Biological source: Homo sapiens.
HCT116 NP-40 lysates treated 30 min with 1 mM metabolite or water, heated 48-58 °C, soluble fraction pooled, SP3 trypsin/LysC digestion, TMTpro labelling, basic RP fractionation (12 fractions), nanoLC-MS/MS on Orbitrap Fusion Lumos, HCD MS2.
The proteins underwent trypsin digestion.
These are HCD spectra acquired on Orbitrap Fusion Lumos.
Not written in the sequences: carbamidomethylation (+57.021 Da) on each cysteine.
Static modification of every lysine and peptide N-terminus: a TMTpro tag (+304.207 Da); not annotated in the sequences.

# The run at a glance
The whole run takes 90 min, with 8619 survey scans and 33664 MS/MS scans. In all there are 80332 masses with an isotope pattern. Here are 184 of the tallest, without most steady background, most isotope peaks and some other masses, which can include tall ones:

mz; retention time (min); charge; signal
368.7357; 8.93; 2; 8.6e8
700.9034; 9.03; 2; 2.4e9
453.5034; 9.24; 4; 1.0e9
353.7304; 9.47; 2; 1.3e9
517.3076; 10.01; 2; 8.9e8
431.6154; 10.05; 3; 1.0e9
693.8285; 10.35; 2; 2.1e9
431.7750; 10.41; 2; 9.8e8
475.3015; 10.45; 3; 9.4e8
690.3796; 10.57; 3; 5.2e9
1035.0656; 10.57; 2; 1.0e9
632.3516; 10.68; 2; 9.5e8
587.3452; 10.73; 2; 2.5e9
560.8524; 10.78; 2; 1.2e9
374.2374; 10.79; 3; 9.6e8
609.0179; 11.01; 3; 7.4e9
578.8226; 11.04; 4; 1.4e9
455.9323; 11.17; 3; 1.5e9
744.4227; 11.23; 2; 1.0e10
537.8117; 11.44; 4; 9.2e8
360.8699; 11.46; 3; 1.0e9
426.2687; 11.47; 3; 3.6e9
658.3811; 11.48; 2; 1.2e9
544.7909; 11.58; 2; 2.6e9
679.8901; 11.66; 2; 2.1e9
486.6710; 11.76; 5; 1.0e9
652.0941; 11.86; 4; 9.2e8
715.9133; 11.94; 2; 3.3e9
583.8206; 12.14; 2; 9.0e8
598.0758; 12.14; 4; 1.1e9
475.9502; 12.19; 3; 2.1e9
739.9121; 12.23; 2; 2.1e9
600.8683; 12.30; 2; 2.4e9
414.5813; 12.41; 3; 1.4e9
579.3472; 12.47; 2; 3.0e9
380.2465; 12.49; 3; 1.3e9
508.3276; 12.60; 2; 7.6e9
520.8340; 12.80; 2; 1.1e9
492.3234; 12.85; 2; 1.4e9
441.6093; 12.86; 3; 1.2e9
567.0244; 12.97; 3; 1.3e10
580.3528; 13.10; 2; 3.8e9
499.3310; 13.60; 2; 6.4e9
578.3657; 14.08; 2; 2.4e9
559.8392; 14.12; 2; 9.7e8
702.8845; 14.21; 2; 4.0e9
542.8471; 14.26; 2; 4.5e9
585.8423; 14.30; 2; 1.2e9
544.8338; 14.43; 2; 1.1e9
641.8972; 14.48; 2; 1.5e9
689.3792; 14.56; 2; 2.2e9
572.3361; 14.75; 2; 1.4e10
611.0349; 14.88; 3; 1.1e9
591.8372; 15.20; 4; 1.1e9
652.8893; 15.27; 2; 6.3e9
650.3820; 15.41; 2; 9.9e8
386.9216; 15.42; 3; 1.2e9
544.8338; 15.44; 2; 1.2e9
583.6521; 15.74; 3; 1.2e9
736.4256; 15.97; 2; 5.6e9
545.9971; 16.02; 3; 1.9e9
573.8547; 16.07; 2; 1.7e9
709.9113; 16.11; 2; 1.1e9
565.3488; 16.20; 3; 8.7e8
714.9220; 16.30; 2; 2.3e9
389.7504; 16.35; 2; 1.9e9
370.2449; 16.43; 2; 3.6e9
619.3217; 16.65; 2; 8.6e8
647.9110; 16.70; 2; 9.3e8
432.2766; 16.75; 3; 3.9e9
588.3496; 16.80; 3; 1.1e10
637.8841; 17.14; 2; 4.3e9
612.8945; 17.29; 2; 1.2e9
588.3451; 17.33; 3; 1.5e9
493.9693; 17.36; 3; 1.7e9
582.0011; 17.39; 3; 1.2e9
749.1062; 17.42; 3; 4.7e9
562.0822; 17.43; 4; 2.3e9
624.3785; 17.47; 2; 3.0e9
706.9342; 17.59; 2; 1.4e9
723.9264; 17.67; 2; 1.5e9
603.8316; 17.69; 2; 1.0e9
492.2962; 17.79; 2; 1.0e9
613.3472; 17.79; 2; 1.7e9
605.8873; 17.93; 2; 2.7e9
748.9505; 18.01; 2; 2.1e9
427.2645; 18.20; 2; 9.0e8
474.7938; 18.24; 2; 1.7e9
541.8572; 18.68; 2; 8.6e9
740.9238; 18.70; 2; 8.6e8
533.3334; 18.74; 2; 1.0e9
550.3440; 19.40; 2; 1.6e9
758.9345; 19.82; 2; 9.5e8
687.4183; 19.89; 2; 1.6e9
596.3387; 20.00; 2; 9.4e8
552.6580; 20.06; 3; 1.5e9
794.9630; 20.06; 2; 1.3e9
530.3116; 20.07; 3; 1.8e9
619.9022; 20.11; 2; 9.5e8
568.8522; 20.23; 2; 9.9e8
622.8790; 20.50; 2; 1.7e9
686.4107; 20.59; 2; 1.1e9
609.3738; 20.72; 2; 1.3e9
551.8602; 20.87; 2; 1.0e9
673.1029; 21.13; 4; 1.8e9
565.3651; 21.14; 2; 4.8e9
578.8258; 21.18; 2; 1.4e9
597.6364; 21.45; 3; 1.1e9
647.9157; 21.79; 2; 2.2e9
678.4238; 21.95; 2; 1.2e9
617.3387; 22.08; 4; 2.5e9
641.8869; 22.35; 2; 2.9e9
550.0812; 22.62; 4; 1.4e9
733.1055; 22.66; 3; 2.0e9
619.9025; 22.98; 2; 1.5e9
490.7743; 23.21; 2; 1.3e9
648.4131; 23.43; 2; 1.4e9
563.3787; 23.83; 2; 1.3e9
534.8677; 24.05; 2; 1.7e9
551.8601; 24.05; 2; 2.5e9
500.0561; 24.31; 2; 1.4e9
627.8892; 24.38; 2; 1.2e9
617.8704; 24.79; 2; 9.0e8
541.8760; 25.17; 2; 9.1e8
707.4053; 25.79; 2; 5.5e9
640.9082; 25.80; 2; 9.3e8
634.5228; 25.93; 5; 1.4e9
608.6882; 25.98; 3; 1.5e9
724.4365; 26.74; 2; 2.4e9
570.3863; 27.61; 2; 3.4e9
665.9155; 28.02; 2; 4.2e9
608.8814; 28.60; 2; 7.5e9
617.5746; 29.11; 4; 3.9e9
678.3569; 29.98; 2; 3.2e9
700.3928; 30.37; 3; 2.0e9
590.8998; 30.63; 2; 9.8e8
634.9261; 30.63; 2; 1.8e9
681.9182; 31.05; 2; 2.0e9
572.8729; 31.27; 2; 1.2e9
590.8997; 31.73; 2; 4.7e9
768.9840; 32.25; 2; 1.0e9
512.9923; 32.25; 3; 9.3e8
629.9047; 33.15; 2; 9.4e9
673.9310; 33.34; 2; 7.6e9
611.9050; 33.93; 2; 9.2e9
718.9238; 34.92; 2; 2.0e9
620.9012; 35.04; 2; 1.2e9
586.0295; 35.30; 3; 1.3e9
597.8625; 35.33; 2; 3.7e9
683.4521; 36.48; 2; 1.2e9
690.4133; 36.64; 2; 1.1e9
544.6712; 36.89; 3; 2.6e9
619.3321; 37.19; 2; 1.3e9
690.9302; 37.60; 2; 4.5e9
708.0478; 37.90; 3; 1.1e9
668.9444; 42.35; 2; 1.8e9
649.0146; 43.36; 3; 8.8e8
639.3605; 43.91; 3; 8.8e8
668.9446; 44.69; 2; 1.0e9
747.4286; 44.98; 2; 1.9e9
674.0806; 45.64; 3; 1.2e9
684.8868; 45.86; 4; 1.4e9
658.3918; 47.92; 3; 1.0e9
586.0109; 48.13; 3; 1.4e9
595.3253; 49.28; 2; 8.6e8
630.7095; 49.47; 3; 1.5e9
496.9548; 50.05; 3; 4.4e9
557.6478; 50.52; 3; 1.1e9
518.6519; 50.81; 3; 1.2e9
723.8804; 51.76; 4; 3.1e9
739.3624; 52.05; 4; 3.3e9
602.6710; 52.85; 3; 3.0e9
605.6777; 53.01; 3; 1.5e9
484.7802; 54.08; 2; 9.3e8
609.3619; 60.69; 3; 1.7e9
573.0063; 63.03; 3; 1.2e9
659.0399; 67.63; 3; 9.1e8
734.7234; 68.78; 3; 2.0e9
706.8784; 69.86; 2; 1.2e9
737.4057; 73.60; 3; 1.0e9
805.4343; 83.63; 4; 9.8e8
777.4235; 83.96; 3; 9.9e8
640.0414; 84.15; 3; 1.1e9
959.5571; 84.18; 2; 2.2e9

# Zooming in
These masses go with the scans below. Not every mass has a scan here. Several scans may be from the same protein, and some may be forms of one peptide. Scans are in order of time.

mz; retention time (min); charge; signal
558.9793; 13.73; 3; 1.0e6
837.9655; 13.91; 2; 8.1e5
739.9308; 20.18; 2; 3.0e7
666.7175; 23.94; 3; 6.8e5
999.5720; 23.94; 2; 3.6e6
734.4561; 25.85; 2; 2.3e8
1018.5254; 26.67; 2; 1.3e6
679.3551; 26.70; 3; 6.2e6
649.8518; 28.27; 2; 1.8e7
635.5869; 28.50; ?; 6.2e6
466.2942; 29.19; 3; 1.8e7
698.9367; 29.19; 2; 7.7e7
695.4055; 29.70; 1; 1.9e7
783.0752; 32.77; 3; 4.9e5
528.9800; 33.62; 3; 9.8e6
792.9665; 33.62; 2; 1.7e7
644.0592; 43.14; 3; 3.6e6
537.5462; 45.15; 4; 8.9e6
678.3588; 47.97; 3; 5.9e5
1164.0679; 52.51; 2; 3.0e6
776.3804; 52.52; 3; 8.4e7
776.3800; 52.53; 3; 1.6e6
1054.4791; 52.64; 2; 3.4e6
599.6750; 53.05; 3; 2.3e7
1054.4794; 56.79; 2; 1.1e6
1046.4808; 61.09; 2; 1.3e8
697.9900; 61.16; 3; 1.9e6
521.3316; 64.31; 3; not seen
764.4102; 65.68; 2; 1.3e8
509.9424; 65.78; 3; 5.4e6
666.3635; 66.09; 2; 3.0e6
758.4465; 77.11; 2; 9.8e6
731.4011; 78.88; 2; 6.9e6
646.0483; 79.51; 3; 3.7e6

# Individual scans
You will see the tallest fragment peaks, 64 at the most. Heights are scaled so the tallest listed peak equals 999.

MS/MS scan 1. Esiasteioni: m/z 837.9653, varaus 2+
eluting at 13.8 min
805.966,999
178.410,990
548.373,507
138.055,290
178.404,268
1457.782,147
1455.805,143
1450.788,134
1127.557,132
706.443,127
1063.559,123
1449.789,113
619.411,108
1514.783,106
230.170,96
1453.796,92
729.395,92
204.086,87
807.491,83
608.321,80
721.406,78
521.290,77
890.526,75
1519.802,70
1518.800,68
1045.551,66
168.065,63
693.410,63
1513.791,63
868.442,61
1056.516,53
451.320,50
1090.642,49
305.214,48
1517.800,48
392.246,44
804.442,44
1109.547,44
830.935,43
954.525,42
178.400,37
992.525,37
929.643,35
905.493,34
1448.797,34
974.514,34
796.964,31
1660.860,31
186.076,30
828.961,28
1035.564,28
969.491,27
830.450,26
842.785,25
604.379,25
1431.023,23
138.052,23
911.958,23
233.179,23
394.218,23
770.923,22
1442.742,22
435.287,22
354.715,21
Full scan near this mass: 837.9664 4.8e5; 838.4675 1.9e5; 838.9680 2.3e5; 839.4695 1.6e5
What each peak is: [(305.21, "tag ion"), (392.25, "b1"), (451.32, "y1"), (521.29, "b2"), (548.37, "y2"), (608.32, "b3"), (619.41, "y3"), (693.41, "a4"), (706.44, "y4"), (721.41, "b4"), (804.44, "b5-CH4SO"), (805.97, "p-CH4SO^2"), (807.49, "y5"), (828.96, "p-H2O^2"), (868.44, "b5"), (890.53, "y6-CH4SO"), (905.49, "b6-CH4SO"), (954.53, "y6"), (969.49, "b6"), (992.53, "b7-CH4SO"), (1056.52, "b7"), (1063.56, "b8-CH4SO"), (1090.64, "y8-CH4SO"), (1109.55, "b8-H2O"), (1127.56, "b8")]
Top hit: SESLM[Oxidation]TSAPK (prob. 99%)

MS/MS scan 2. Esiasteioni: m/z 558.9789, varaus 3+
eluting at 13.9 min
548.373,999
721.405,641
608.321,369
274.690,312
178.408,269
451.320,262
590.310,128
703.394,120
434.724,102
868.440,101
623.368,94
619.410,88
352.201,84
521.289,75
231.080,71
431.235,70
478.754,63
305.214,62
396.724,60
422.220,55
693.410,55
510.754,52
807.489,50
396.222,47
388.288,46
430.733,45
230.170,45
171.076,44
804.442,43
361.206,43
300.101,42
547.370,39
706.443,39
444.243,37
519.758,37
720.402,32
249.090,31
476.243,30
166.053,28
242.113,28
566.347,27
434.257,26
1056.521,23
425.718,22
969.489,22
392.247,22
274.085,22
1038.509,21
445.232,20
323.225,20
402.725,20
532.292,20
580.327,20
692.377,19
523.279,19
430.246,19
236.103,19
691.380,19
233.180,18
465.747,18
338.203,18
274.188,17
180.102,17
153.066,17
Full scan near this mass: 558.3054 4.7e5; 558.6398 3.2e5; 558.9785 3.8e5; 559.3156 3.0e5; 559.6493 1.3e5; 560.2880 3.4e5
Same neutral mass as scan 1, in a different charge state and at about the same time. Shared peaks include that scan's b5, b6, b7, y1, y2, y3, y4 and y5.
What each peak is: [(231.08, "int M[Oxidation]T-H2O"), (249.09, "int M[Oxidation]T"), (274.69, "y2^2"), (305.21, "tag ion"), (392.25, "b1"), (451.32, "y1"), (521.29, "b2"), (548.37, "y2"), (580.33, "a3"), (590.31, "b3-H2O"), (608.32, "b3"), (619.41, "y3"), (693.41, "a4"), (703.39, "b4-H2O"), (706.44, "y4"), (721.41, "b4"), (804.44, "b5-CH4SO"), (807.49, "y5"), (868.44, "b5"), (969.49, "b6"), (1038.51, "b7-H2O"), (1056.52, "b7")]
Top hit: SESLM[Oxidation]TSAPK (prob. 99%)

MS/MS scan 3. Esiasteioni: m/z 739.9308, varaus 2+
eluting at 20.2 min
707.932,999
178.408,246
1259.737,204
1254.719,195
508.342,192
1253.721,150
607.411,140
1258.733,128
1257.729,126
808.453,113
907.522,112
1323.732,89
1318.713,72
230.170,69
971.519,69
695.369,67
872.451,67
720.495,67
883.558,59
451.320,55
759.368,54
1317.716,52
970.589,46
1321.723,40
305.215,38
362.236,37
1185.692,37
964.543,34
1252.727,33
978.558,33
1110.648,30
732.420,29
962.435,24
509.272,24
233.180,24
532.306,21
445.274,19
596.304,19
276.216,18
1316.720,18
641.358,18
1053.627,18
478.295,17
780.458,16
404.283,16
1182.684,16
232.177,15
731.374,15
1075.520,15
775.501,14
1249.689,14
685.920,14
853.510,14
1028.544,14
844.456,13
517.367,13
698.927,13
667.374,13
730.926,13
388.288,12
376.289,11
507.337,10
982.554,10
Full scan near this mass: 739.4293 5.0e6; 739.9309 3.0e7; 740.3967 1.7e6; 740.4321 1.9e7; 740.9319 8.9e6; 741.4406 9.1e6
What each peak is: [(305.22, "tag ion"), (362.24, "b1"), (445.27, "b2-CH4SO"), (451.32, "y1"), (508.34, "y2"), (509.27, "b2"), (532.31, "b3-CH4SO"), (596.30, "b3"), (607.41, "y3"), (695.37, "b4-CH4SO"), (707.93, "p-CH4SO^2"), (720.50, "y4"), (730.93, "p-H2O^2"), (731.37, "a4"), (759.37, "b4"), (808.45, "b5-CH4SO"), (844.46, "a5"), (872.45, "b5"), (883.56, "y5"), (907.52, "b6-CH4SO"), (964.54, "b7-CH4SO"), (970.59, "y6"), (971.52, "b6"), (1028.54, "b7"), (1053.63, "y7-CH4SO")]
Top hit: GM[Oxidation]SYIVGK (prob. 99%)

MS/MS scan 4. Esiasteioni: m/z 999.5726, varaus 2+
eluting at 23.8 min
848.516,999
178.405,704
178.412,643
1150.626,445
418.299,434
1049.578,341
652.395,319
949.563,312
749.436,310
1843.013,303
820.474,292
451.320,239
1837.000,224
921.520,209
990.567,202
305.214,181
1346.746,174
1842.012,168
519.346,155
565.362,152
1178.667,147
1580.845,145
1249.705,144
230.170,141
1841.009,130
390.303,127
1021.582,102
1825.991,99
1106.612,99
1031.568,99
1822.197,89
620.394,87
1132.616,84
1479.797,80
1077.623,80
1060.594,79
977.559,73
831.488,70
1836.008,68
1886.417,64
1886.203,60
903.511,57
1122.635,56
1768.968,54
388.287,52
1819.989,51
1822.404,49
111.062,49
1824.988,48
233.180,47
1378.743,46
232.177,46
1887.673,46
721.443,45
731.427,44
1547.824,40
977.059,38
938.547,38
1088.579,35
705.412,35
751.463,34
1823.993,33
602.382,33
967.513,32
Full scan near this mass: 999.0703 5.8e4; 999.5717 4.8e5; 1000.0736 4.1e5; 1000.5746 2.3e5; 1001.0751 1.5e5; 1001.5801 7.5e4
What each peak is: [(305.21, "tag ion"), (390.30, "a1"), (418.30, "b1"), (451.32, "y1"), (519.35, "b2"), (565.36, "y2"), (602.38, "b3-H2O"), (620.39, "b3"), (652.40, "y3"), (721.44, "a4"), (731.43, "b4-H2O"), (749.44, "b4"), (751.46, "y4"), (820.47, "b5"), (831.49, "y5-NH3"), (848.52, "y5"), (903.51, "b6-H2O"), (921.52, "b6"), (949.56, "y6"), (990.57, "p-H2O^2"), (1021.58, "a7"), (1031.57, "b7-H2O"), (1049.58, "b7"), (1060.59, "y7-NH3"), (1077.62, "y7"), (1122.64, "a8"), (1132.62, "b8-H2O"), (1150.63, "b8"), (1178.67, "y8"), (1249.71, "y9"), (1346.75, "b10"), (1378.74, "y10"), (1479.80, "y11"), (1547.82, "b12"), (1580.85, "y12")]
Top hit: LTTEATQTPVSNK (prob. 99%)

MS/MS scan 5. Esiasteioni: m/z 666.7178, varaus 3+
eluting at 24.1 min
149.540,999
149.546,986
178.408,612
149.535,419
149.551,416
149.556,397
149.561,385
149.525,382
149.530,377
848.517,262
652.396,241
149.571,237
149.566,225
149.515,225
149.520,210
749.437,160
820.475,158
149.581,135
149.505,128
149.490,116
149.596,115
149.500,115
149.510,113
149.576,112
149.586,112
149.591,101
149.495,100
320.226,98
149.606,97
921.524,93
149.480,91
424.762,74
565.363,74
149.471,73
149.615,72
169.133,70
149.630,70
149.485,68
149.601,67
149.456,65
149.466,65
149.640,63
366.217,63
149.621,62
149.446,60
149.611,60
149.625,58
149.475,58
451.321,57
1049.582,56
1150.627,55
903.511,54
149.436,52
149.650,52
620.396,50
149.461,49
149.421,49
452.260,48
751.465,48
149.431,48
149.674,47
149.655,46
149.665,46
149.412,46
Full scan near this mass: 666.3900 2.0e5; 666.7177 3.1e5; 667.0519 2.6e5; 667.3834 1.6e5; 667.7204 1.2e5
The same neutral mass as scan 4, at another charge and at about the same time. The peaks in common include scan 4's b6, b7, b8, y1, y2, y3, y4 and y5.
What each peak is: [(424.76, "y5^2"), (451.32, "y1"), (565.36, "y2"), (620.40, "b3"), (652.40, "y3"), (749.44, "b4"), (751.47, "y4"), (820.48, "b5"), (848.52, "y5"), (903.51, "b6-H2O"), (921.52, "b6"), (1049.58, "b7"), (1150.63, "b8")]
Top hit: LTTEATQTPVSNK (prob. 90%)

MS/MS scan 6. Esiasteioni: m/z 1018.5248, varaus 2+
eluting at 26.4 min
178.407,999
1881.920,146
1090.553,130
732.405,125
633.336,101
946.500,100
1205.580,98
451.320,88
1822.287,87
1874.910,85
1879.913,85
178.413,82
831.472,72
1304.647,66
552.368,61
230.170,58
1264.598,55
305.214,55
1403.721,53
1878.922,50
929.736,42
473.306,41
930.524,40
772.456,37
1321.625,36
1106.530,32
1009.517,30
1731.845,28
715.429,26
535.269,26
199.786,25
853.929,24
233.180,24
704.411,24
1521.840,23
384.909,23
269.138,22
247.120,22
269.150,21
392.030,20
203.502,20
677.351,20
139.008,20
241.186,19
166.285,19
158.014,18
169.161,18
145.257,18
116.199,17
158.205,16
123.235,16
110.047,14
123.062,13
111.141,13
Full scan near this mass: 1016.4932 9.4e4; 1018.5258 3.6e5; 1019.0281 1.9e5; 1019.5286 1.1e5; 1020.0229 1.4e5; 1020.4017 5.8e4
What each peak is: [(305.21, "tag ion"), (451.32, "y1"), (473.31, "b2"), (552.37, "y2"), (633.34, "b3"), (704.41, "a4"), (715.43, "y3"), (732.41, "b4"), (772.46, "y4"), (831.47, "b5"), (930.52, "y6"), (946.50, "b6"), (1009.52, "p-H2O^2"), (1090.55, "y7"), (1106.53, "b7"), (1205.58, "y8"), (1264.60, "b9"), (1304.65, "y9"), (1321.63, "b10"), (1403.72, "y10")]
Top hit: PACVVDCGTGYTK (prob. 99%)

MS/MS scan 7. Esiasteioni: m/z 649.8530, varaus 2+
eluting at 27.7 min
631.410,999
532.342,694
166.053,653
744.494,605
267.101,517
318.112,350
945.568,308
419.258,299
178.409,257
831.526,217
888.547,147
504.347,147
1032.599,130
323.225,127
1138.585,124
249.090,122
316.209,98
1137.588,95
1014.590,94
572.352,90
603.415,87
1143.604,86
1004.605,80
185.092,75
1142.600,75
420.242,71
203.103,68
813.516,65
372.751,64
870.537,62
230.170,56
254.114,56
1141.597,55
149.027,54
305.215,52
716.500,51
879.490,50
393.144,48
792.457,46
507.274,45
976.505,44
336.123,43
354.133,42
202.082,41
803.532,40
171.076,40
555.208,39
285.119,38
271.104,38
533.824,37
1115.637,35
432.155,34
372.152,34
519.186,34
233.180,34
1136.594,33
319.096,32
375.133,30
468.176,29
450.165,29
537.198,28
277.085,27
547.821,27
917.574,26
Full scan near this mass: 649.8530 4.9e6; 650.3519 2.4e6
What each peak is: [(166.05, "y1"), (202.08, "int SGG"), (203.10, "y2-CH4SO"), (249.09, "y2-H2O"), (267.10, "y2"), (305.22, "tag ion"), (336.12, "y3-H2O"), (354.13, "y3"), (393.14, "y4-H2O"), (419.26, "b1"), (450.17, "y5-H2O"), (468.18, "y5"), (504.35, "a2"), (532.34, "b2"), (537.20, "y6-H2O"), (555.21, "y6"), (603.42, "a3"), (631.41, "b3"), (716.50, "a4"), (744.49, "b4"), (803.53, "a5"), (813.52, "b5-H2O"), (831.53, "b5"), (870.54, "b6-H2O"), (888.55, "b6"), (917.57, "a7"), (945.57, "b7"), (1004.61, "a8"), (1014.59, "b8-H2O"), (1032.60, "b8"), (1115.64, "b9-H2O")]
Top hit: NIVLSGGSTM[Oxidation] (prob. 99%)

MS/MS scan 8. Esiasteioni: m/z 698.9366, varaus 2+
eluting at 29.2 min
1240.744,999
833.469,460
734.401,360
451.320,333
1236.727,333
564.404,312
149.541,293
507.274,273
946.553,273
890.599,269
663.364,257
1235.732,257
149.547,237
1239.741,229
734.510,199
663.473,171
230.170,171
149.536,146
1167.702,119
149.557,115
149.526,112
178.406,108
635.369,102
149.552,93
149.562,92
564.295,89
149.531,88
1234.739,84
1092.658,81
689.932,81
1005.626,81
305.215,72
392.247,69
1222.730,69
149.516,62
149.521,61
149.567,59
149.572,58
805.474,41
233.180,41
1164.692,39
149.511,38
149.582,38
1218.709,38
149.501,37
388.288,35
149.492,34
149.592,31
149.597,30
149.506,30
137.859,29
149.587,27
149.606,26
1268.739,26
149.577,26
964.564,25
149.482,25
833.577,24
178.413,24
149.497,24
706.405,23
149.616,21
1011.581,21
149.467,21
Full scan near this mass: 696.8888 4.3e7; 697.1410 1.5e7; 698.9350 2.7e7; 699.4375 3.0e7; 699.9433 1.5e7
What each peak is: [(305.22, "tag ion"), (392.25, "b1"), (451.32, "y1"), (507.27, "b2"), (564.30, "b3"), (564.40, "y2"), (635.37, "a4"), (663.36, "b4"), (663.47, "y3"), (689.93, "p-H2O^2"), (706.41, "a5"), (734.40, "b5"), (734.51, "y4"), (805.47, "a6"), (833.47, "b6"), (833.58, "y5"), (890.60, "y6"), (946.55, "b7"), (1005.63, "y7")]
Top hit: SDGVAVLK (prob. 99%)

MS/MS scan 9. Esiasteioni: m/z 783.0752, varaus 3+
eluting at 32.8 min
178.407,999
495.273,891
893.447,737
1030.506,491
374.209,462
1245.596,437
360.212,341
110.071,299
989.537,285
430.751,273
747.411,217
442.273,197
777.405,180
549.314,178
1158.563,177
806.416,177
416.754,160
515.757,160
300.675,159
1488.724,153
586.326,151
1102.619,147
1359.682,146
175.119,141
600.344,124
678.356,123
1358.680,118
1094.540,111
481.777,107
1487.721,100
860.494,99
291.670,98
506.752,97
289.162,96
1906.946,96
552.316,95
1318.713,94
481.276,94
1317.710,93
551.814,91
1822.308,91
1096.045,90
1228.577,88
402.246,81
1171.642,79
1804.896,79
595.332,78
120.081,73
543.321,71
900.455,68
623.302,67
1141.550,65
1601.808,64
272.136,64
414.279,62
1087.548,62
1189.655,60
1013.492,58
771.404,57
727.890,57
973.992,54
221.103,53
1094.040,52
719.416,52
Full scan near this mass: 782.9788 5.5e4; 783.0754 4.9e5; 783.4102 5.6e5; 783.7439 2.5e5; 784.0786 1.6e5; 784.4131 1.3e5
What each peak is: [(110.07, "imm H"), (120.08, "imm F"), (175.12, "y1"), (272.14, "y2-NH3"), (289.16, "y2"), (291.67, "b3-H2O^2"), (300.68, "b3^2"), (374.21, "b4^2"), (402.25, "y3"), (414.28, "a1"), (430.75, "b5^2"), (442.27, "b1"), (495.27, "b6^2"), (506.75, "y8-H2O^2"), (515.76, "y8^2"), (543.32, "b2"), (549.31, "y4"), (551.81, "b7^2"), (552.32, "b7^2 isotope"), (586.33, "b8-H2O^2"), (595.33, "b8^2"), (600.34, "b3"), (623.30, "y10^2"), (678.36, "y5"), (719.42, "a4"), (727.89, "b10^2"), (747.41, "b4"), (771.40, "b11^2"), (777.41, "p-NH3^3"), (806.42, "y6"), (860.49, "b5"), (893.45, "y7"), (989.54, "b6"), (1030.51, "y8"), (1102.62, "b7"), (1158.56, "y9"), (1171.64, "b8-H2O"), (1189.66, "b8"), (1228.58, "y10-NH3"), (1245.60, "y10"), (1317.71, "b9"), (1318.71, "b9 isotope"), (1358.68, "y11"), (1359.68, "y11 isotope"), (1487.72, "y12"), (1488.72, "y12 isotope"), (1804.90, "y15")]
Top hit: HTGFLEISQHSQEFINR (prob. 99%)

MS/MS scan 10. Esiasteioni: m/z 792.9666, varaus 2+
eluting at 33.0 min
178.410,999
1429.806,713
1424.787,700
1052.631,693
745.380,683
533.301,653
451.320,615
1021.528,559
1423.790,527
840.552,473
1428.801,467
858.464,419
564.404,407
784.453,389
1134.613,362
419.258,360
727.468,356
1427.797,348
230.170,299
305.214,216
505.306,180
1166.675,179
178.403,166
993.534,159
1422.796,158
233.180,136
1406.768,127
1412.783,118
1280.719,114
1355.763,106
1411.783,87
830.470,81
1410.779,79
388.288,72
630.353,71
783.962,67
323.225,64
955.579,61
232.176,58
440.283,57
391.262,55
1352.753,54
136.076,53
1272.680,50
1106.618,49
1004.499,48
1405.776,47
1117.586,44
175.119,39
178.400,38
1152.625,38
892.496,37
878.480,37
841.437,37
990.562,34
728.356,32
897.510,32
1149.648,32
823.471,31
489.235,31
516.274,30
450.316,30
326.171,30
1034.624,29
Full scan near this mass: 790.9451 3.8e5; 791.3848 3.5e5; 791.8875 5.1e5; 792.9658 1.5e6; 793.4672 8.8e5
What each peak is: [(136.08, "imm Y"), (305.21, "tag ion"), (326.17, "int PDL"), (391.26, "a1"), (419.26, "b1"), (451.32, "y1"), (489.24, "int PDLY"), (505.31, "a2"), (516.27, "b2-NH3"), (533.30, "b2"), (564.40, "y2"), (630.35, "b3"), (727.47, "y3"), (728.36, "b4-NH3"), (745.38, "b4"), (783.96, "p-H2O^2"), (784.45, "p-NH3^2"), (830.47, "a5"), (840.55, "y4"), (841.44, "b5-NH3"), (858.46, "b5"), (955.58, "y5"), (993.53, "a6"), (1004.50, "b6-NH3"), (1021.53, "b6"), (1034.62, "y6-H2O"), (1052.63, "y6"), (1106.62, "a7"), (1117.59, "b7-NH3"), (1134.61, "b7"), (1149.65, "y7-NH3"), (1166.68, "y7")]
Top hit: NNPDLYLK (prob. 99%)

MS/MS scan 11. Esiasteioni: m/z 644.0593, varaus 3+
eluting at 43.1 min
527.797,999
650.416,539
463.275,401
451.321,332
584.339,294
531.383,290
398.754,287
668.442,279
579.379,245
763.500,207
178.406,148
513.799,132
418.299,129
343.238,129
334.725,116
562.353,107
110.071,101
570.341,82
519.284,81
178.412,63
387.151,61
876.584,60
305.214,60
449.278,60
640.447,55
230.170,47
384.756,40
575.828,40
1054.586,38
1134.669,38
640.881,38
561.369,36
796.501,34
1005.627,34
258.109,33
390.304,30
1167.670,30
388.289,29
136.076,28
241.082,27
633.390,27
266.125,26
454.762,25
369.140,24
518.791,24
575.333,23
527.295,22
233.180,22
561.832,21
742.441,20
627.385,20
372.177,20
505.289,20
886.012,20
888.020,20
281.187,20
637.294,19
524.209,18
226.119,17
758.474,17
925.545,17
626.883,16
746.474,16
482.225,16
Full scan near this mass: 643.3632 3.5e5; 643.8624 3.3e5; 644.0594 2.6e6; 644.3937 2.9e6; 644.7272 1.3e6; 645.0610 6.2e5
What each peak is: [(110.07, "imm H"), (258.11, "int QE"), (266.13, "int HQ"), (305.21, "tag ion"), (334.73, "b3^2"), (369.14, "int QEE-H2O"), (372.18, "int EEL"), (387.15, "int QEE"), (390.30, "a1"), (398.75, "b4^2"), (418.30, "b1"), (451.32, "y1"), (454.76, "b5-NH3^2"), (463.28, "b5^2"), (518.79, "b6-H2O^2"), (519.28, "b6-NH3^2"), (524.21, "int HQEE"), (527.80, "b6^2"), (531.38, "b2"), (561.37, "y2-H2O"), (562.35, "y2-NH3"), (575.33, "b7-H2O^2"), (575.83, "b7-NH3^2"), (579.38, "y2"), (584.34, "b7^2"), (633.39, "y3-NH3"), (640.45, "a3"), (640.88, "b8^2"), (650.42, "y3"), (668.44, "b3"), (746.47, "y4-NH3"), (763.50, "y4"), (796.50, "b4"), (876.58, "y5"), (925.55, "b5"), (1005.63, "y6"), (1054.59, "b6"), (1134.67, "y7"), (1167.67, "b7")]
Top hit: ILHQEELIAQK (prob. 99%)

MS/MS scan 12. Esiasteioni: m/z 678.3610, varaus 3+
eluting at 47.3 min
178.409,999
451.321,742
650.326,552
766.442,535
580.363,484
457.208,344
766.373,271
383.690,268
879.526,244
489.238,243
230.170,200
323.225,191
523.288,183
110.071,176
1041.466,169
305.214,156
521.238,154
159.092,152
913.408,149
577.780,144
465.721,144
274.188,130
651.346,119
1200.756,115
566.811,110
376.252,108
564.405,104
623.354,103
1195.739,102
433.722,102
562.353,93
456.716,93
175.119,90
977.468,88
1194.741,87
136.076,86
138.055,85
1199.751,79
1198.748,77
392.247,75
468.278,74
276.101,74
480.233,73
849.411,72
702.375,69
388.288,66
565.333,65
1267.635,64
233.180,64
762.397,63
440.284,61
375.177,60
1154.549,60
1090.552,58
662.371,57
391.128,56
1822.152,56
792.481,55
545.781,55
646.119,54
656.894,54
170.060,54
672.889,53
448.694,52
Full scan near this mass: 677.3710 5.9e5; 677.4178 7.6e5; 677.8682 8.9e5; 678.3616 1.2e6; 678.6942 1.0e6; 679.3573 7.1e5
What each peak is: [(159.09, "imm W"), (305.21, "tag ion"), (376.25, "b1"), (391.13, "int M[Oxidation]QD"), (451.32, "y1"), (523.29, "b2"), (562.35, "y2-H2O"), (580.36, "y2"), (623.35, "a3"), (651.35, "b3"), (702.38, "b4-CH4SO"), (766.37, "b4"), (766.44, "y3"), (849.41, "b5-CH4SO"), (879.53, "y4"), (913.41, "b5"), (977.47, "b6-CH4SO"), (1041.47, "b6"), (1090.55, "b7-CH4SO"), (1154.55, "b7"), (1267.64, "b8")]
Top hit: AM[Oxidation]QDM[Oxidation]QLLWEK (prob. 99%)

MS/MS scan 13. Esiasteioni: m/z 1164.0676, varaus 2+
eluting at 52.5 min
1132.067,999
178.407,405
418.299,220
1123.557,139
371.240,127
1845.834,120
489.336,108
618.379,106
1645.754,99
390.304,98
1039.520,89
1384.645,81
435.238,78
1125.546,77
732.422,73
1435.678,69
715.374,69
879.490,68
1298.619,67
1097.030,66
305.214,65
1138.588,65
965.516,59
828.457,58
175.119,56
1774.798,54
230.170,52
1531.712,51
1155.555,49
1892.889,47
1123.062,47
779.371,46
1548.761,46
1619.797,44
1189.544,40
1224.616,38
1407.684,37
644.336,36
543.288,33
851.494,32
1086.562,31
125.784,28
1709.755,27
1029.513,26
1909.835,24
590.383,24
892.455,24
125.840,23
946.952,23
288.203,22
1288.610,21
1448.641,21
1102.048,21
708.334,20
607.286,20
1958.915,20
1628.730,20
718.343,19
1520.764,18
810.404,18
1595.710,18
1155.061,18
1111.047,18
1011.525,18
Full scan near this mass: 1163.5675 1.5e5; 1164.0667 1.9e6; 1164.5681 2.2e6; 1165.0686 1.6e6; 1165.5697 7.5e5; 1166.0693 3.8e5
What each peak is: [(175.12, "y1"), (288.20, "y2"), (305.21, "tag ion"), (371.24, "y3-CH4SO"), (390.30, "a1"), (418.30, "b1"), (435.24, "y3"), (489.34, "b2"), (543.29, "y5-CH4SO"), (590.38, "a3"), (607.29, "y5"), (618.38, "b3"), (644.34, "y6-CH4SO"), (708.33, "y6"), (715.37, "y7-CH4SO"), (718.34, "b9^2"), (732.42, "b4"), (779.37, "y7"), (810.40, "b11^2"), (828.46, "y8-CH4SO"), (851.49, "a5"), (879.49, "b5"), (892.46, "y8"), (946.95, "b14^2"), (965.52, "y9-CH4SO"), (1011.53, "a6"), (1029.51, "y9"), (1039.52, "b6"), (1125.55, "y10-CH4SO"), (1132.07, "p-CH4SO^2"), (1138.59, "b7"), (1155.06, "p-H2O^2"), (1155.56, "p-NH3^2"), (1189.54, "y10"), (1224.62, "y11-CH4SO"), (1288.61, "y11"), (1298.62, "b8"), (1384.65, "y12-CH4SO"), (1407.68, "a9"), (1435.68, "b9"), (1448.64, "y12"), (1520.76, "a10"), (1531.71, "y13-CH4SO"), (1548.76, "b10"), (1595.71, "y13"), (1619.80, "b11"), (1645.75, "y14-CH4SO"), (1709.76, "y14"), (1774.80, "y15-CH4SO"), (1845.83, "y16-CH4SO"), (1892.89, "b14"), (1909.84, "y16")]
Top hit: LAENFCVCHLATGDM[Oxidation]LR (prob. 99%)

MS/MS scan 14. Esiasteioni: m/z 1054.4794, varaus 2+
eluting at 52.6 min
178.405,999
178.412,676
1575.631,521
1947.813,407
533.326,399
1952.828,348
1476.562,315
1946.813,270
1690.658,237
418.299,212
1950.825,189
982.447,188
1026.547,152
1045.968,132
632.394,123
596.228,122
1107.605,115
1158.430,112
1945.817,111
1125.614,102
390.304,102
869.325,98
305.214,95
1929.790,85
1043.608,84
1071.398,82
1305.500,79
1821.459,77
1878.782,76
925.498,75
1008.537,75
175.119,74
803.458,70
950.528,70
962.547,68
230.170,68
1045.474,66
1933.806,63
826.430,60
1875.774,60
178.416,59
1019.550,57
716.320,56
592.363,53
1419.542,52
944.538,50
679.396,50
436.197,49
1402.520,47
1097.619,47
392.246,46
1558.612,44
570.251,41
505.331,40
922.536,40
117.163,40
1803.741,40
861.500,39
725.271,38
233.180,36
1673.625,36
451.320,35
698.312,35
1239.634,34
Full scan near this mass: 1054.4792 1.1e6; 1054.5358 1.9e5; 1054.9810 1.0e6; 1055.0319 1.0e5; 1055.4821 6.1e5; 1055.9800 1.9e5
What each peak is: [(175.12, "y1"), (305.21, "tag ion"), (390.30, "a1"), (418.30, "b1"), (436.20, "y3"), (505.33, "a2"), (533.33, "b2"), (596.23, "y4"), (632.39, "b3"), (725.27, "y5"), (803.46, "b5"), (869.33, "y7"), (922.54, "a6"), (950.53, "b6"), (1019.55, "b7-H2O"), (1045.47, "p-H2O^2"), (1045.97, "p-NH3^2"), (1071.40, "y8"), (1158.43, "y9"), (1239.63, "b8"), (1305.50, "y10"), (1402.52, "y11-NH3"), (1419.54, "y11"), (1476.56, "y12"), (1558.61, "y13-NH3"), (1575.63, "y13"), (1673.63, "y14-NH3"), (1690.66, "y14")]
Top hit: LDVGNFSW[Oxidation]GSECCTR (prob. 90%)

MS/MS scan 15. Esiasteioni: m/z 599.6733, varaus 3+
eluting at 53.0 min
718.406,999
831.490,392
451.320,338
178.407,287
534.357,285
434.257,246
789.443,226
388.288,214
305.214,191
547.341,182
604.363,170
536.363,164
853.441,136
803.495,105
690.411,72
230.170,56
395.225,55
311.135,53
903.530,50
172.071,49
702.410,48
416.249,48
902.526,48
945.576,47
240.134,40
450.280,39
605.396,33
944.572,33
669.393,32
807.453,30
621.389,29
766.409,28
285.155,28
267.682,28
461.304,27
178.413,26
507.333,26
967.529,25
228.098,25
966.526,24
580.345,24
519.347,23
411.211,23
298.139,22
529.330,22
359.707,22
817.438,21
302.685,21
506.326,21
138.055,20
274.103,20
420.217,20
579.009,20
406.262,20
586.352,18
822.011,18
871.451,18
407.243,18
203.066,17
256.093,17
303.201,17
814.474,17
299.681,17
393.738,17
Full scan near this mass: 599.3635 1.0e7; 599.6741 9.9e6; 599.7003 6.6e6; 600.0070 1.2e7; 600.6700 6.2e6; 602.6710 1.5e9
What each peak is: [(172.07, "int GN"), (256.09, "int SD[Dehydrated]A"), (267.68, "y2-CH4SO^2"), (285.16, "int IGN"), (298.14, "int ISD[Dehydrated]"), (299.68, "y2^2"), (305.21, "tag ion"), (406.26, "a1"), (434.26, "b1"), (451.32, "y1"), (519.35, "a2"), (529.33, "b2-H2O"), (534.36, "y2-CH4SO"), (547.34, "b2"), (580.35, "y2-H2O"), (586.35, "b3-H2O"), (604.36, "b3"), (605.40, "y3-CH4SO"), (669.39, "y3"), (690.41, "a4"), (702.41, "y4-CH4SO"), (718.41, "b4"), (766.41, "y4"), (789.44, "y5-CH4SO"), (803.50, "a5"), (831.49, "b5"), (853.44, "y5"), (902.53, "y6-CH4SO"), (903.53, "y6-CH4SO isotope"), (944.57, "b6"), (966.53, "y6"), (967.53, "y6 isotope")]
Top hit: EIGNIISD[Dehydrated]AM[Oxidation]K (prob. 80%); alternatively EIGNIIS[Dehydrated]DAM[Oxidation]K (prob. 10%)
These differ only in where the modification sits.

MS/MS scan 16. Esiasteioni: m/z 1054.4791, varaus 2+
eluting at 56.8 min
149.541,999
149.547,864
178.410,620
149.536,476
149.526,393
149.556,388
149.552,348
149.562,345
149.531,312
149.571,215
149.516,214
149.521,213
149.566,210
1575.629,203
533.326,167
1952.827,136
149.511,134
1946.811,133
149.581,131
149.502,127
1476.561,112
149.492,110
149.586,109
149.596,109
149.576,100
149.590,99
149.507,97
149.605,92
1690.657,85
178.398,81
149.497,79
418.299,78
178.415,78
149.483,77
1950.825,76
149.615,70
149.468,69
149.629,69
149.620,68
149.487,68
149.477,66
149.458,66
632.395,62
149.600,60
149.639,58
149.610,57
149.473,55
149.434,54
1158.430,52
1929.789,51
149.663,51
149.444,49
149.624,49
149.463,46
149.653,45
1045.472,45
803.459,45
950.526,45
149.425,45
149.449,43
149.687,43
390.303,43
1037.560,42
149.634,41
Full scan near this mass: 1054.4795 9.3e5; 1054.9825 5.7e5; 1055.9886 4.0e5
What each peak is: [(390.30, "a1"), (418.30, "b1"), (533.33, "b2"), (632.40, "b3"), (803.46, "b5"), (950.53, "b6"), (1037.56, "b7"), (1045.47, "p-H2O^2"), (1158.43, "y9"), (1476.56, "y12"), (1575.63, "y13"), (1690.66, "y14")]
Top hit: LDVGNFSW[Oxidation]GSECCTR (prob. 35%); alternatively something unlisted (prob. 65%)

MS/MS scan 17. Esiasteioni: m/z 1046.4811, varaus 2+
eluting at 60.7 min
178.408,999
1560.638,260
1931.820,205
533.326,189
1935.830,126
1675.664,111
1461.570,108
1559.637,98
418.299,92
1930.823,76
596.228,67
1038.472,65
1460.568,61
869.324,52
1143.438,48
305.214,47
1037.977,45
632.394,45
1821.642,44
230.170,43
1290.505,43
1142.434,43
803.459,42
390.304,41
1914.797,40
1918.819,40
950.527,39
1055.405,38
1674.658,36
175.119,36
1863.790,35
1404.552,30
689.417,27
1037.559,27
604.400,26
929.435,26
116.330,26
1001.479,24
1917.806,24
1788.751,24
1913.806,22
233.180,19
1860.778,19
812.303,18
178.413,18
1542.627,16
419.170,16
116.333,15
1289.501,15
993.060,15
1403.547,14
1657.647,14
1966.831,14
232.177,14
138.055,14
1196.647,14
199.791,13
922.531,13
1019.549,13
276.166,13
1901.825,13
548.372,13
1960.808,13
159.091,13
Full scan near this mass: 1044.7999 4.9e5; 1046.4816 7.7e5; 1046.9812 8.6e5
Compared with scan 14, this peptide measures about 16.00 Da lighter. The peaks in common include that scan's b1, b2, b3, b5, b6, y1, y4 and y7. Shifted by that mass: that scan's y8 to 1055.41, y9 to 1142.43, y10 to 1289.50, y11 to 1403.55, y12 to 1460.57.
What each peak is: [(159.09, "imm W"), (175.12, "y1"), (276.17, "y2"), (305.21, "tag ion"), (390.30, "a1"), (418.30, "b1"), (419.17, "y3-NH3"), (533.33, "b2"), (596.23, "y4"), (604.40, "a3"), (632.39, "b3"), (689.42, "b4"), (803.46, "b5"), (812.30, "y6"), (869.32, "y7"), (922.53, "a6"), (950.53, "b6"), (1019.55, "b7-H2O"), (1037.56, "b7"), (1037.98, "p-NH3^2"), (1038.47, "p-NH3^2 isotope"), (1055.41, "y8"), (1142.43, "y9"), (1143.44, "y9 isotope"), (1289.50, "y10"), (1403.55, "y11"), (1460.57, "y12"), (1461.57, "y12 isotope"), (1559.64, "y13"), (1657.65, "y14-NH3"), (1674.66, "y14")]
Top hit: LDVGNFSWGSECCTR (prob. 99%)

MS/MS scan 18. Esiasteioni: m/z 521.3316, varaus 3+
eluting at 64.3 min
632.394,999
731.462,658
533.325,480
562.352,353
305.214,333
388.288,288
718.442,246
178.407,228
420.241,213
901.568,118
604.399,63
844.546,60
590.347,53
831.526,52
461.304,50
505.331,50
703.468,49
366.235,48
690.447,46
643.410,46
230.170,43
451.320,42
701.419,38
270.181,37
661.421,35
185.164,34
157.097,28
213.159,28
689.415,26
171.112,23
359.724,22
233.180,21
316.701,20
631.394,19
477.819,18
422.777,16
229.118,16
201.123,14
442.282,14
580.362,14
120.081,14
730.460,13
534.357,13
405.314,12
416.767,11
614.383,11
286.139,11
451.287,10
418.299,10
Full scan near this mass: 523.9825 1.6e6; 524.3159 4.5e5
What each peak is: [(157.10, "int GV"), (171.11, "int LG"), (185.16, "int IV-CO"), (213.16, "int IV"), (270.18, "int VLG"), (305.21, "tag ion"), (359.72, "y4^2"), (420.24, "b1"), (451.32, "y1"), (505.33, "a2"), (533.33, "b2"), (562.35, "y2"), (604.40, "a3"), (614.38, "b3-H2O"), (632.39, "b3"), (643.41, "y3-H2O"), (661.42, "y3"), (701.42, "y4-NH3"), (703.47, "a4"), (718.44, "y4"), (731.46, "b4"), (831.53, "y5"), (844.55, "b5"), (901.57, "b6")]
Top hit: DIVVLGVE[Dehydrated]K (prob. 90%)

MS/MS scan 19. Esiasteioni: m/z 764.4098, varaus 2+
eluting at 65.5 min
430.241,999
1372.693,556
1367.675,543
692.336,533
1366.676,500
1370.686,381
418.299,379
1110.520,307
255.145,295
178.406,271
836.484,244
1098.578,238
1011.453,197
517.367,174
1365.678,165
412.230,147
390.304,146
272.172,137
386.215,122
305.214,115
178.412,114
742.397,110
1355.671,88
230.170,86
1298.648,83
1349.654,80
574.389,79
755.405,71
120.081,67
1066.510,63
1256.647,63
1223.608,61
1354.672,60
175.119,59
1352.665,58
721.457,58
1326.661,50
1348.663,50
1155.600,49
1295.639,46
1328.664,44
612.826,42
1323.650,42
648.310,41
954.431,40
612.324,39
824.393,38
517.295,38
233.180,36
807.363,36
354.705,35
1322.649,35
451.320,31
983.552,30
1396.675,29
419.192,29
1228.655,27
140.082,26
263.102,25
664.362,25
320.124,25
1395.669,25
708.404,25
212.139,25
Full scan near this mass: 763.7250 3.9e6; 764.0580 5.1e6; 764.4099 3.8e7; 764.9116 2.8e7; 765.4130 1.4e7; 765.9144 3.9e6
What each peak is: [(120.08, "imm F"), (175.12, "y1"), (255.15, "y2-NH3"), (263.10, "int FD"), (272.17, "y2"), (305.21, "tag ion"), (320.12, "int GFD"), (390.30, "a1"), (412.23, "y4-H2O"), (418.30, "b1"), (419.19, "int VGFD"), (430.24, "y4"), (517.37, "b2"), (574.39, "b3"), (692.34, "y6"), (721.46, "b4"), (755.41, "p-H2O^2"), (807.36, "y7"), (836.48, "b5"), (954.43, "y8"), (983.55, "b6"), (1011.45, "y9"), (1098.58, "b7"), (1110.52, "y10"), (1155.60, "b8"), (1228.66, "a9"), (1256.65, "b9")]
Top hit: IVGFDFDGTPR (prob. 99%)

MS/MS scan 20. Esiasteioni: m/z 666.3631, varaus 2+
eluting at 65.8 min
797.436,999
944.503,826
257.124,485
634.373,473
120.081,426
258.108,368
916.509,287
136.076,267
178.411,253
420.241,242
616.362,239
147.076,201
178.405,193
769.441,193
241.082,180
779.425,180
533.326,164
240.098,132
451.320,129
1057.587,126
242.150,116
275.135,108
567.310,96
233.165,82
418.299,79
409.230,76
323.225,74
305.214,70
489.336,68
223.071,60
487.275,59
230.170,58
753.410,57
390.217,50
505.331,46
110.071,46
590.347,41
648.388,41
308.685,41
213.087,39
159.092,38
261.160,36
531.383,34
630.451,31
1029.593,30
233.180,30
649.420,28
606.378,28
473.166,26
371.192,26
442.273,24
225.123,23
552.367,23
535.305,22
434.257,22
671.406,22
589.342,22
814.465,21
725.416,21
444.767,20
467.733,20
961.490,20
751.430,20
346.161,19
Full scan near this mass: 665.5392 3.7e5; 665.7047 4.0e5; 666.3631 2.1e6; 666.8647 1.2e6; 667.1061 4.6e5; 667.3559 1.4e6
What each peak is: [(120.08, "imm F"), (136.08, "imm Y"), (147.08, "y1"), (233.17, "int FI-CO"), (242.15, "int IQ"), (257.12, "y2-H2O"), (258.11, "y2-NH3"), (261.16, "int FI"), (275.14, "y2"), (305.21, "tag ion"), (371.19, "y3-NH3"), (420.24, "b1"), (505.33, "a2"), (533.33, "b2"), (606.38, "a3"), (616.36, "b3-H2O"), (634.37, "b3"), (769.44, "a4"), (779.43, "b4-H2O"), (797.44, "b4"), (916.51, "a5"), (944.50, "b5"), (1029.59, "a6"), (1057.59, "b6")]
Top hit: DITYFIQQ (prob. 99%)

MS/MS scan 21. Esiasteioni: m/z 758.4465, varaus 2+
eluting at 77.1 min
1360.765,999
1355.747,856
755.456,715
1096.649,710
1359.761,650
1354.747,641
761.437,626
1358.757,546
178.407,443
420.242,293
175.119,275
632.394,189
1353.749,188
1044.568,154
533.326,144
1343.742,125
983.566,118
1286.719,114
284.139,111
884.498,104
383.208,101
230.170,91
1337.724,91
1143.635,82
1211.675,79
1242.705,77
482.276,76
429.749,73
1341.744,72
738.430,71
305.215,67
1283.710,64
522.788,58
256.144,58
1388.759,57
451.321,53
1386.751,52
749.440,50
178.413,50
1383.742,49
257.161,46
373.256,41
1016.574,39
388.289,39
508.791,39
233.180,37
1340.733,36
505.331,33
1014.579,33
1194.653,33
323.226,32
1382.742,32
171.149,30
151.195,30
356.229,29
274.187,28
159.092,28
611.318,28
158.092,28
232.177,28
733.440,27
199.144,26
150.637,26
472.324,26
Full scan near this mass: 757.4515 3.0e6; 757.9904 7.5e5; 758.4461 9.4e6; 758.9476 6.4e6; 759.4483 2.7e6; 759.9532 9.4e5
What each peak is: [(158.09, "y1-NH3"), (159.09, "imm W"), (175.12, "y1"), (257.16, "y2-NH3"), (274.19, "y2"), (305.22, "tag ion"), (356.23, "y3-NH3"), (373.26, "y3"), (383.21, "int PWV"), (420.24, "b1"), (472.32, "y4"), (482.28, "int PWVV"), (505.33, "a2"), (533.33, "b2"), (632.39, "b3"), (733.44, "a4"), (738.43, "y6-NH3"), (749.44, "p-H2O^2"), (755.46, "y6"), (761.44, "b4"), (884.50, "y7"), (983.57, "y8"), (1016.57, "a6"), (1044.57, "b6"), (1096.65, "y9"), (1143.64, "b7"), (1242.71, "b8")]
Top hit: DLVEPWVVVR (prob. 99%)

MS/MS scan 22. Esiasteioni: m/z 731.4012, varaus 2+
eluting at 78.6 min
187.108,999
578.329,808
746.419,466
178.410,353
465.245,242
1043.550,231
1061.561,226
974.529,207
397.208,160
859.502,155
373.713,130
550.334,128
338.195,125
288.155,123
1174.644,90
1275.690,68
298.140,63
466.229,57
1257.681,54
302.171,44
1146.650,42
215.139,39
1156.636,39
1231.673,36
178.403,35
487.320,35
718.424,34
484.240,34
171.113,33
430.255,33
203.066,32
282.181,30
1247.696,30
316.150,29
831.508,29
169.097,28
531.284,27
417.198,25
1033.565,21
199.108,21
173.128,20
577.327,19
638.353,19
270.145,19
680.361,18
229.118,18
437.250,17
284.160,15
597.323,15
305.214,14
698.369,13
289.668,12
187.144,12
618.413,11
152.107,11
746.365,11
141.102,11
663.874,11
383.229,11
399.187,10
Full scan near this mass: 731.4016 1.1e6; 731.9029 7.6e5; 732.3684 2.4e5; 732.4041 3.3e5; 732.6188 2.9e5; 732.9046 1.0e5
What each peak is: [(169.10, "y2-H2O"), (171.11, "int TP-CO"), (187.11, "y2"), (187.14, "int LT-CO"), (199.11, "int TP"), (203.07, "int DS"), (215.14, "int LT"), (229.12, "int LD"), (270.15, "y3-H2O"), (282.18, "int IPA"), (284.16, "int SLT-H2O"), (288.16, "y3"), (298.14, "int LDS-H2O"), (302.17, "int SLT"), (305.21, "tag ion"), (316.15, "int LDS"), (383.23, "y4-H2O"), (397.21, "int PALD"), (417.20, "int DSLT"), (437.25, "a1"), (465.25, "b1"), (484.24, "int PALDS"), (550.33, "a2"), (578.33, "b2"), (597.32, "int PALDSL"), (698.37, "y7-H2O"), (718.42, "a4"), (746.42, "b4"), (831.51, "a5"), (859.50, "b5"), (974.53, "b6"), (1033.57, "a7"), (1043.55, "b7-H2O"), (1061.56, "b7"), (1146.65, "a8"), (1156.64, "b8-H2O"), (1174.64, "b8"), (1247.70, "a9"), (1257.68, "b9-H2O"), (1275.69, "b9")]
Top hit: CIPALDSLTPA (prob. 99%)

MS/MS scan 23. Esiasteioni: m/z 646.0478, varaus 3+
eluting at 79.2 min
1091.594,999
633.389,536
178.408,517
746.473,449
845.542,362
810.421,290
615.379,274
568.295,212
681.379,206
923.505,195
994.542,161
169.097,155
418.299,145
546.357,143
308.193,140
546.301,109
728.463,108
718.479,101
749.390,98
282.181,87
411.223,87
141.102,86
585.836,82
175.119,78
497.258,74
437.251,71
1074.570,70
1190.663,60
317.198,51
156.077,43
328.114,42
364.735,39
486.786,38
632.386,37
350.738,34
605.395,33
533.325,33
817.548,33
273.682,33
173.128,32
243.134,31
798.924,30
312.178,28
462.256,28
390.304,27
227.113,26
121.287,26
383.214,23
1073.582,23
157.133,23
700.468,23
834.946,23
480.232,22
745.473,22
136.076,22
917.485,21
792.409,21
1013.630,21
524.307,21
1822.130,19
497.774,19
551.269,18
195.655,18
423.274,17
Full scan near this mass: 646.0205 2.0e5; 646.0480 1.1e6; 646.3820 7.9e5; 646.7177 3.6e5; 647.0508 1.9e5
What each peak is: [(141.10, "int PA-CO"), (169.10, "int PA"), (175.12, "y1"), (243.13, "int LE"), (282.18, "int PAL"), (312.18, "y2"), (383.21, "y3"), (390.30, "a1"), (411.22, "int PALE"), (418.30, "b1"), (462.26, "y8^2"), (480.23, "y4-NH3"), (497.26, "y4"), (497.77, "y9^2"), (524.31, "int PALEI"), (546.30, "y10^2"), (546.36, "b2"), (551.27, "y5-NH3"), (568.30, "y5"), (605.40, "a3"), (615.38, "b3-H2O"), (633.39, "b3"), (681.38, "y6"), (718.48, "a4"), (728.46, "b4-H2O"), (746.47, "b4"), (792.41, "y7-H2O"), (810.42, "y7"), (817.55, "a5"), (845.54, "b5"), (923.51, "y8"), (994.54, "y9"), (1013.63, "b7"), (1073.58, "y10-H2O"), (1074.57, "y10-NH3"), (1091.59, "y10"), (1190.66, "y11")]
Top hit: IQSIVPALEIANAHR (prob. 99%)

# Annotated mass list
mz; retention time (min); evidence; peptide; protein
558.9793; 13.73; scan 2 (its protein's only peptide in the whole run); SESLM[Oxidation]TSAPK; SCARB1 (or a close relative) (rests on one peptide)
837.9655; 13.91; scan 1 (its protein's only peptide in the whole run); SESLM[Oxidation]TSAPK; SCARB1 (or a close relative) (rests on one peptide)
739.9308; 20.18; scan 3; GM[Oxidation]SYIVGK; NT5DC3
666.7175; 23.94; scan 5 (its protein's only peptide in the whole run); LTTEATQTPVSNK; NUSAP1 (rests on one peptide)
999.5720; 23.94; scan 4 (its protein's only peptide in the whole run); LTTEATQTPVSNK; NUSAP1 (rests on one peptide)
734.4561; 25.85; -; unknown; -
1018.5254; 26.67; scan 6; PACVVDCGTGYTK; ACTR3
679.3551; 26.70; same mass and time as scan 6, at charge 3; PACVVDCGTGYTK; ACTR3
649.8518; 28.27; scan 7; NIVLSGGSTM[Oxidation]; ACTR3
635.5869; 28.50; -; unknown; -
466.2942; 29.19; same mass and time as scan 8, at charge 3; SDGVAVLK; HSPD1
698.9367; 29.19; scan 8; SDGVAVLK; HSPD1
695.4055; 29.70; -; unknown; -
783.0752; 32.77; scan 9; HTGFLEISQHSQEFINR; TRMT10C
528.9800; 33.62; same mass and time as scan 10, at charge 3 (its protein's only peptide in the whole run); NNPDLYLK; TATDN1 (rests on one peptide)
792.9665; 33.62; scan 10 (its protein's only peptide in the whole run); NNPDLYLK; TATDN1 (rests on one peptide)
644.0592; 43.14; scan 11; ILHQEELIAQK; SUGP1
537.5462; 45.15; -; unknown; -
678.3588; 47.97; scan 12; AM[Oxidation]QDM[Oxidation]QLLWEK; SUGP1
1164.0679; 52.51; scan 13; LAENFCVCHLATGDM[Oxidation]LR; AK2
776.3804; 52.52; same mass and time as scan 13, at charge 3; LAENFCVCHLATGDM[Oxidation]LR; AK2
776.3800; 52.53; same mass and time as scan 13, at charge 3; LAENFCVCHLATGDM[Oxidation]LR; AK2
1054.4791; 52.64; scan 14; LDVGNFSW[Oxidation]GSECCTR; RPS8
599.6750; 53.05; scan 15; EIGNIISD[Dehydrated]AM[Oxidation]K (site uncertain); HSPD1
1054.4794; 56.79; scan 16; LDVGNFSW[Oxidation]GSECCTR (only a guess); RPS8, if the peptide is right
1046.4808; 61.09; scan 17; LDVGNFSWGSECCTR; RPS8
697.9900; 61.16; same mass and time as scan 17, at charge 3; LDVGNFSWGSECCTR; RPS8
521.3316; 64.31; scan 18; DIVVLGVE[Dehydrated]K; PSMA7
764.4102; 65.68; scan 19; IVGFDFDGTPR; PSMA7
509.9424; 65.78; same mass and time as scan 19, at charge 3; IVGFDFDGTPR; PSMA7
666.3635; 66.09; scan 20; DITYFIQQ; ACTR3 (or a close relative)
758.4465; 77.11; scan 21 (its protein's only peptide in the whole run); DLVEPWVVVR; EPHB4 (rests on one peptide)
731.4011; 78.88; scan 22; CIPALDSLTPA; HSPD1
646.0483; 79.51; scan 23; IQSIVPALEIANAHR; HSPD1

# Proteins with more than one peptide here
- Scans 6, 7 and 20: 3 peptides of Actin-related protein 3 (ACTR3, P61158). These scans cover residues 6-18, 199-206 and 318-327 of its 418 residues. 1 of the peptides could also come from a close relative.
- Scans 8, 15, 22 and 23: 4 peptides of 60 kDa heat shock protein, mitochondrial (HSPD1, P10809). These scans cover residues 181-191, 254-268, 398-405 and 447-457 of its 573 residues.
- Scans 11 and 12: 2 peptides of SURP and G-patch domain-containing protein 1 (SUGP1, Q8IWZ8). These scans cover residues 32-42 and 464-474 of its 645 residues.
- Scans 18 and 19: 2 peptides of Proteasome subunit alpha type-7 (PSMA7, O14818). These scans cover residues 39-47 and 133-143 of its 248 residues.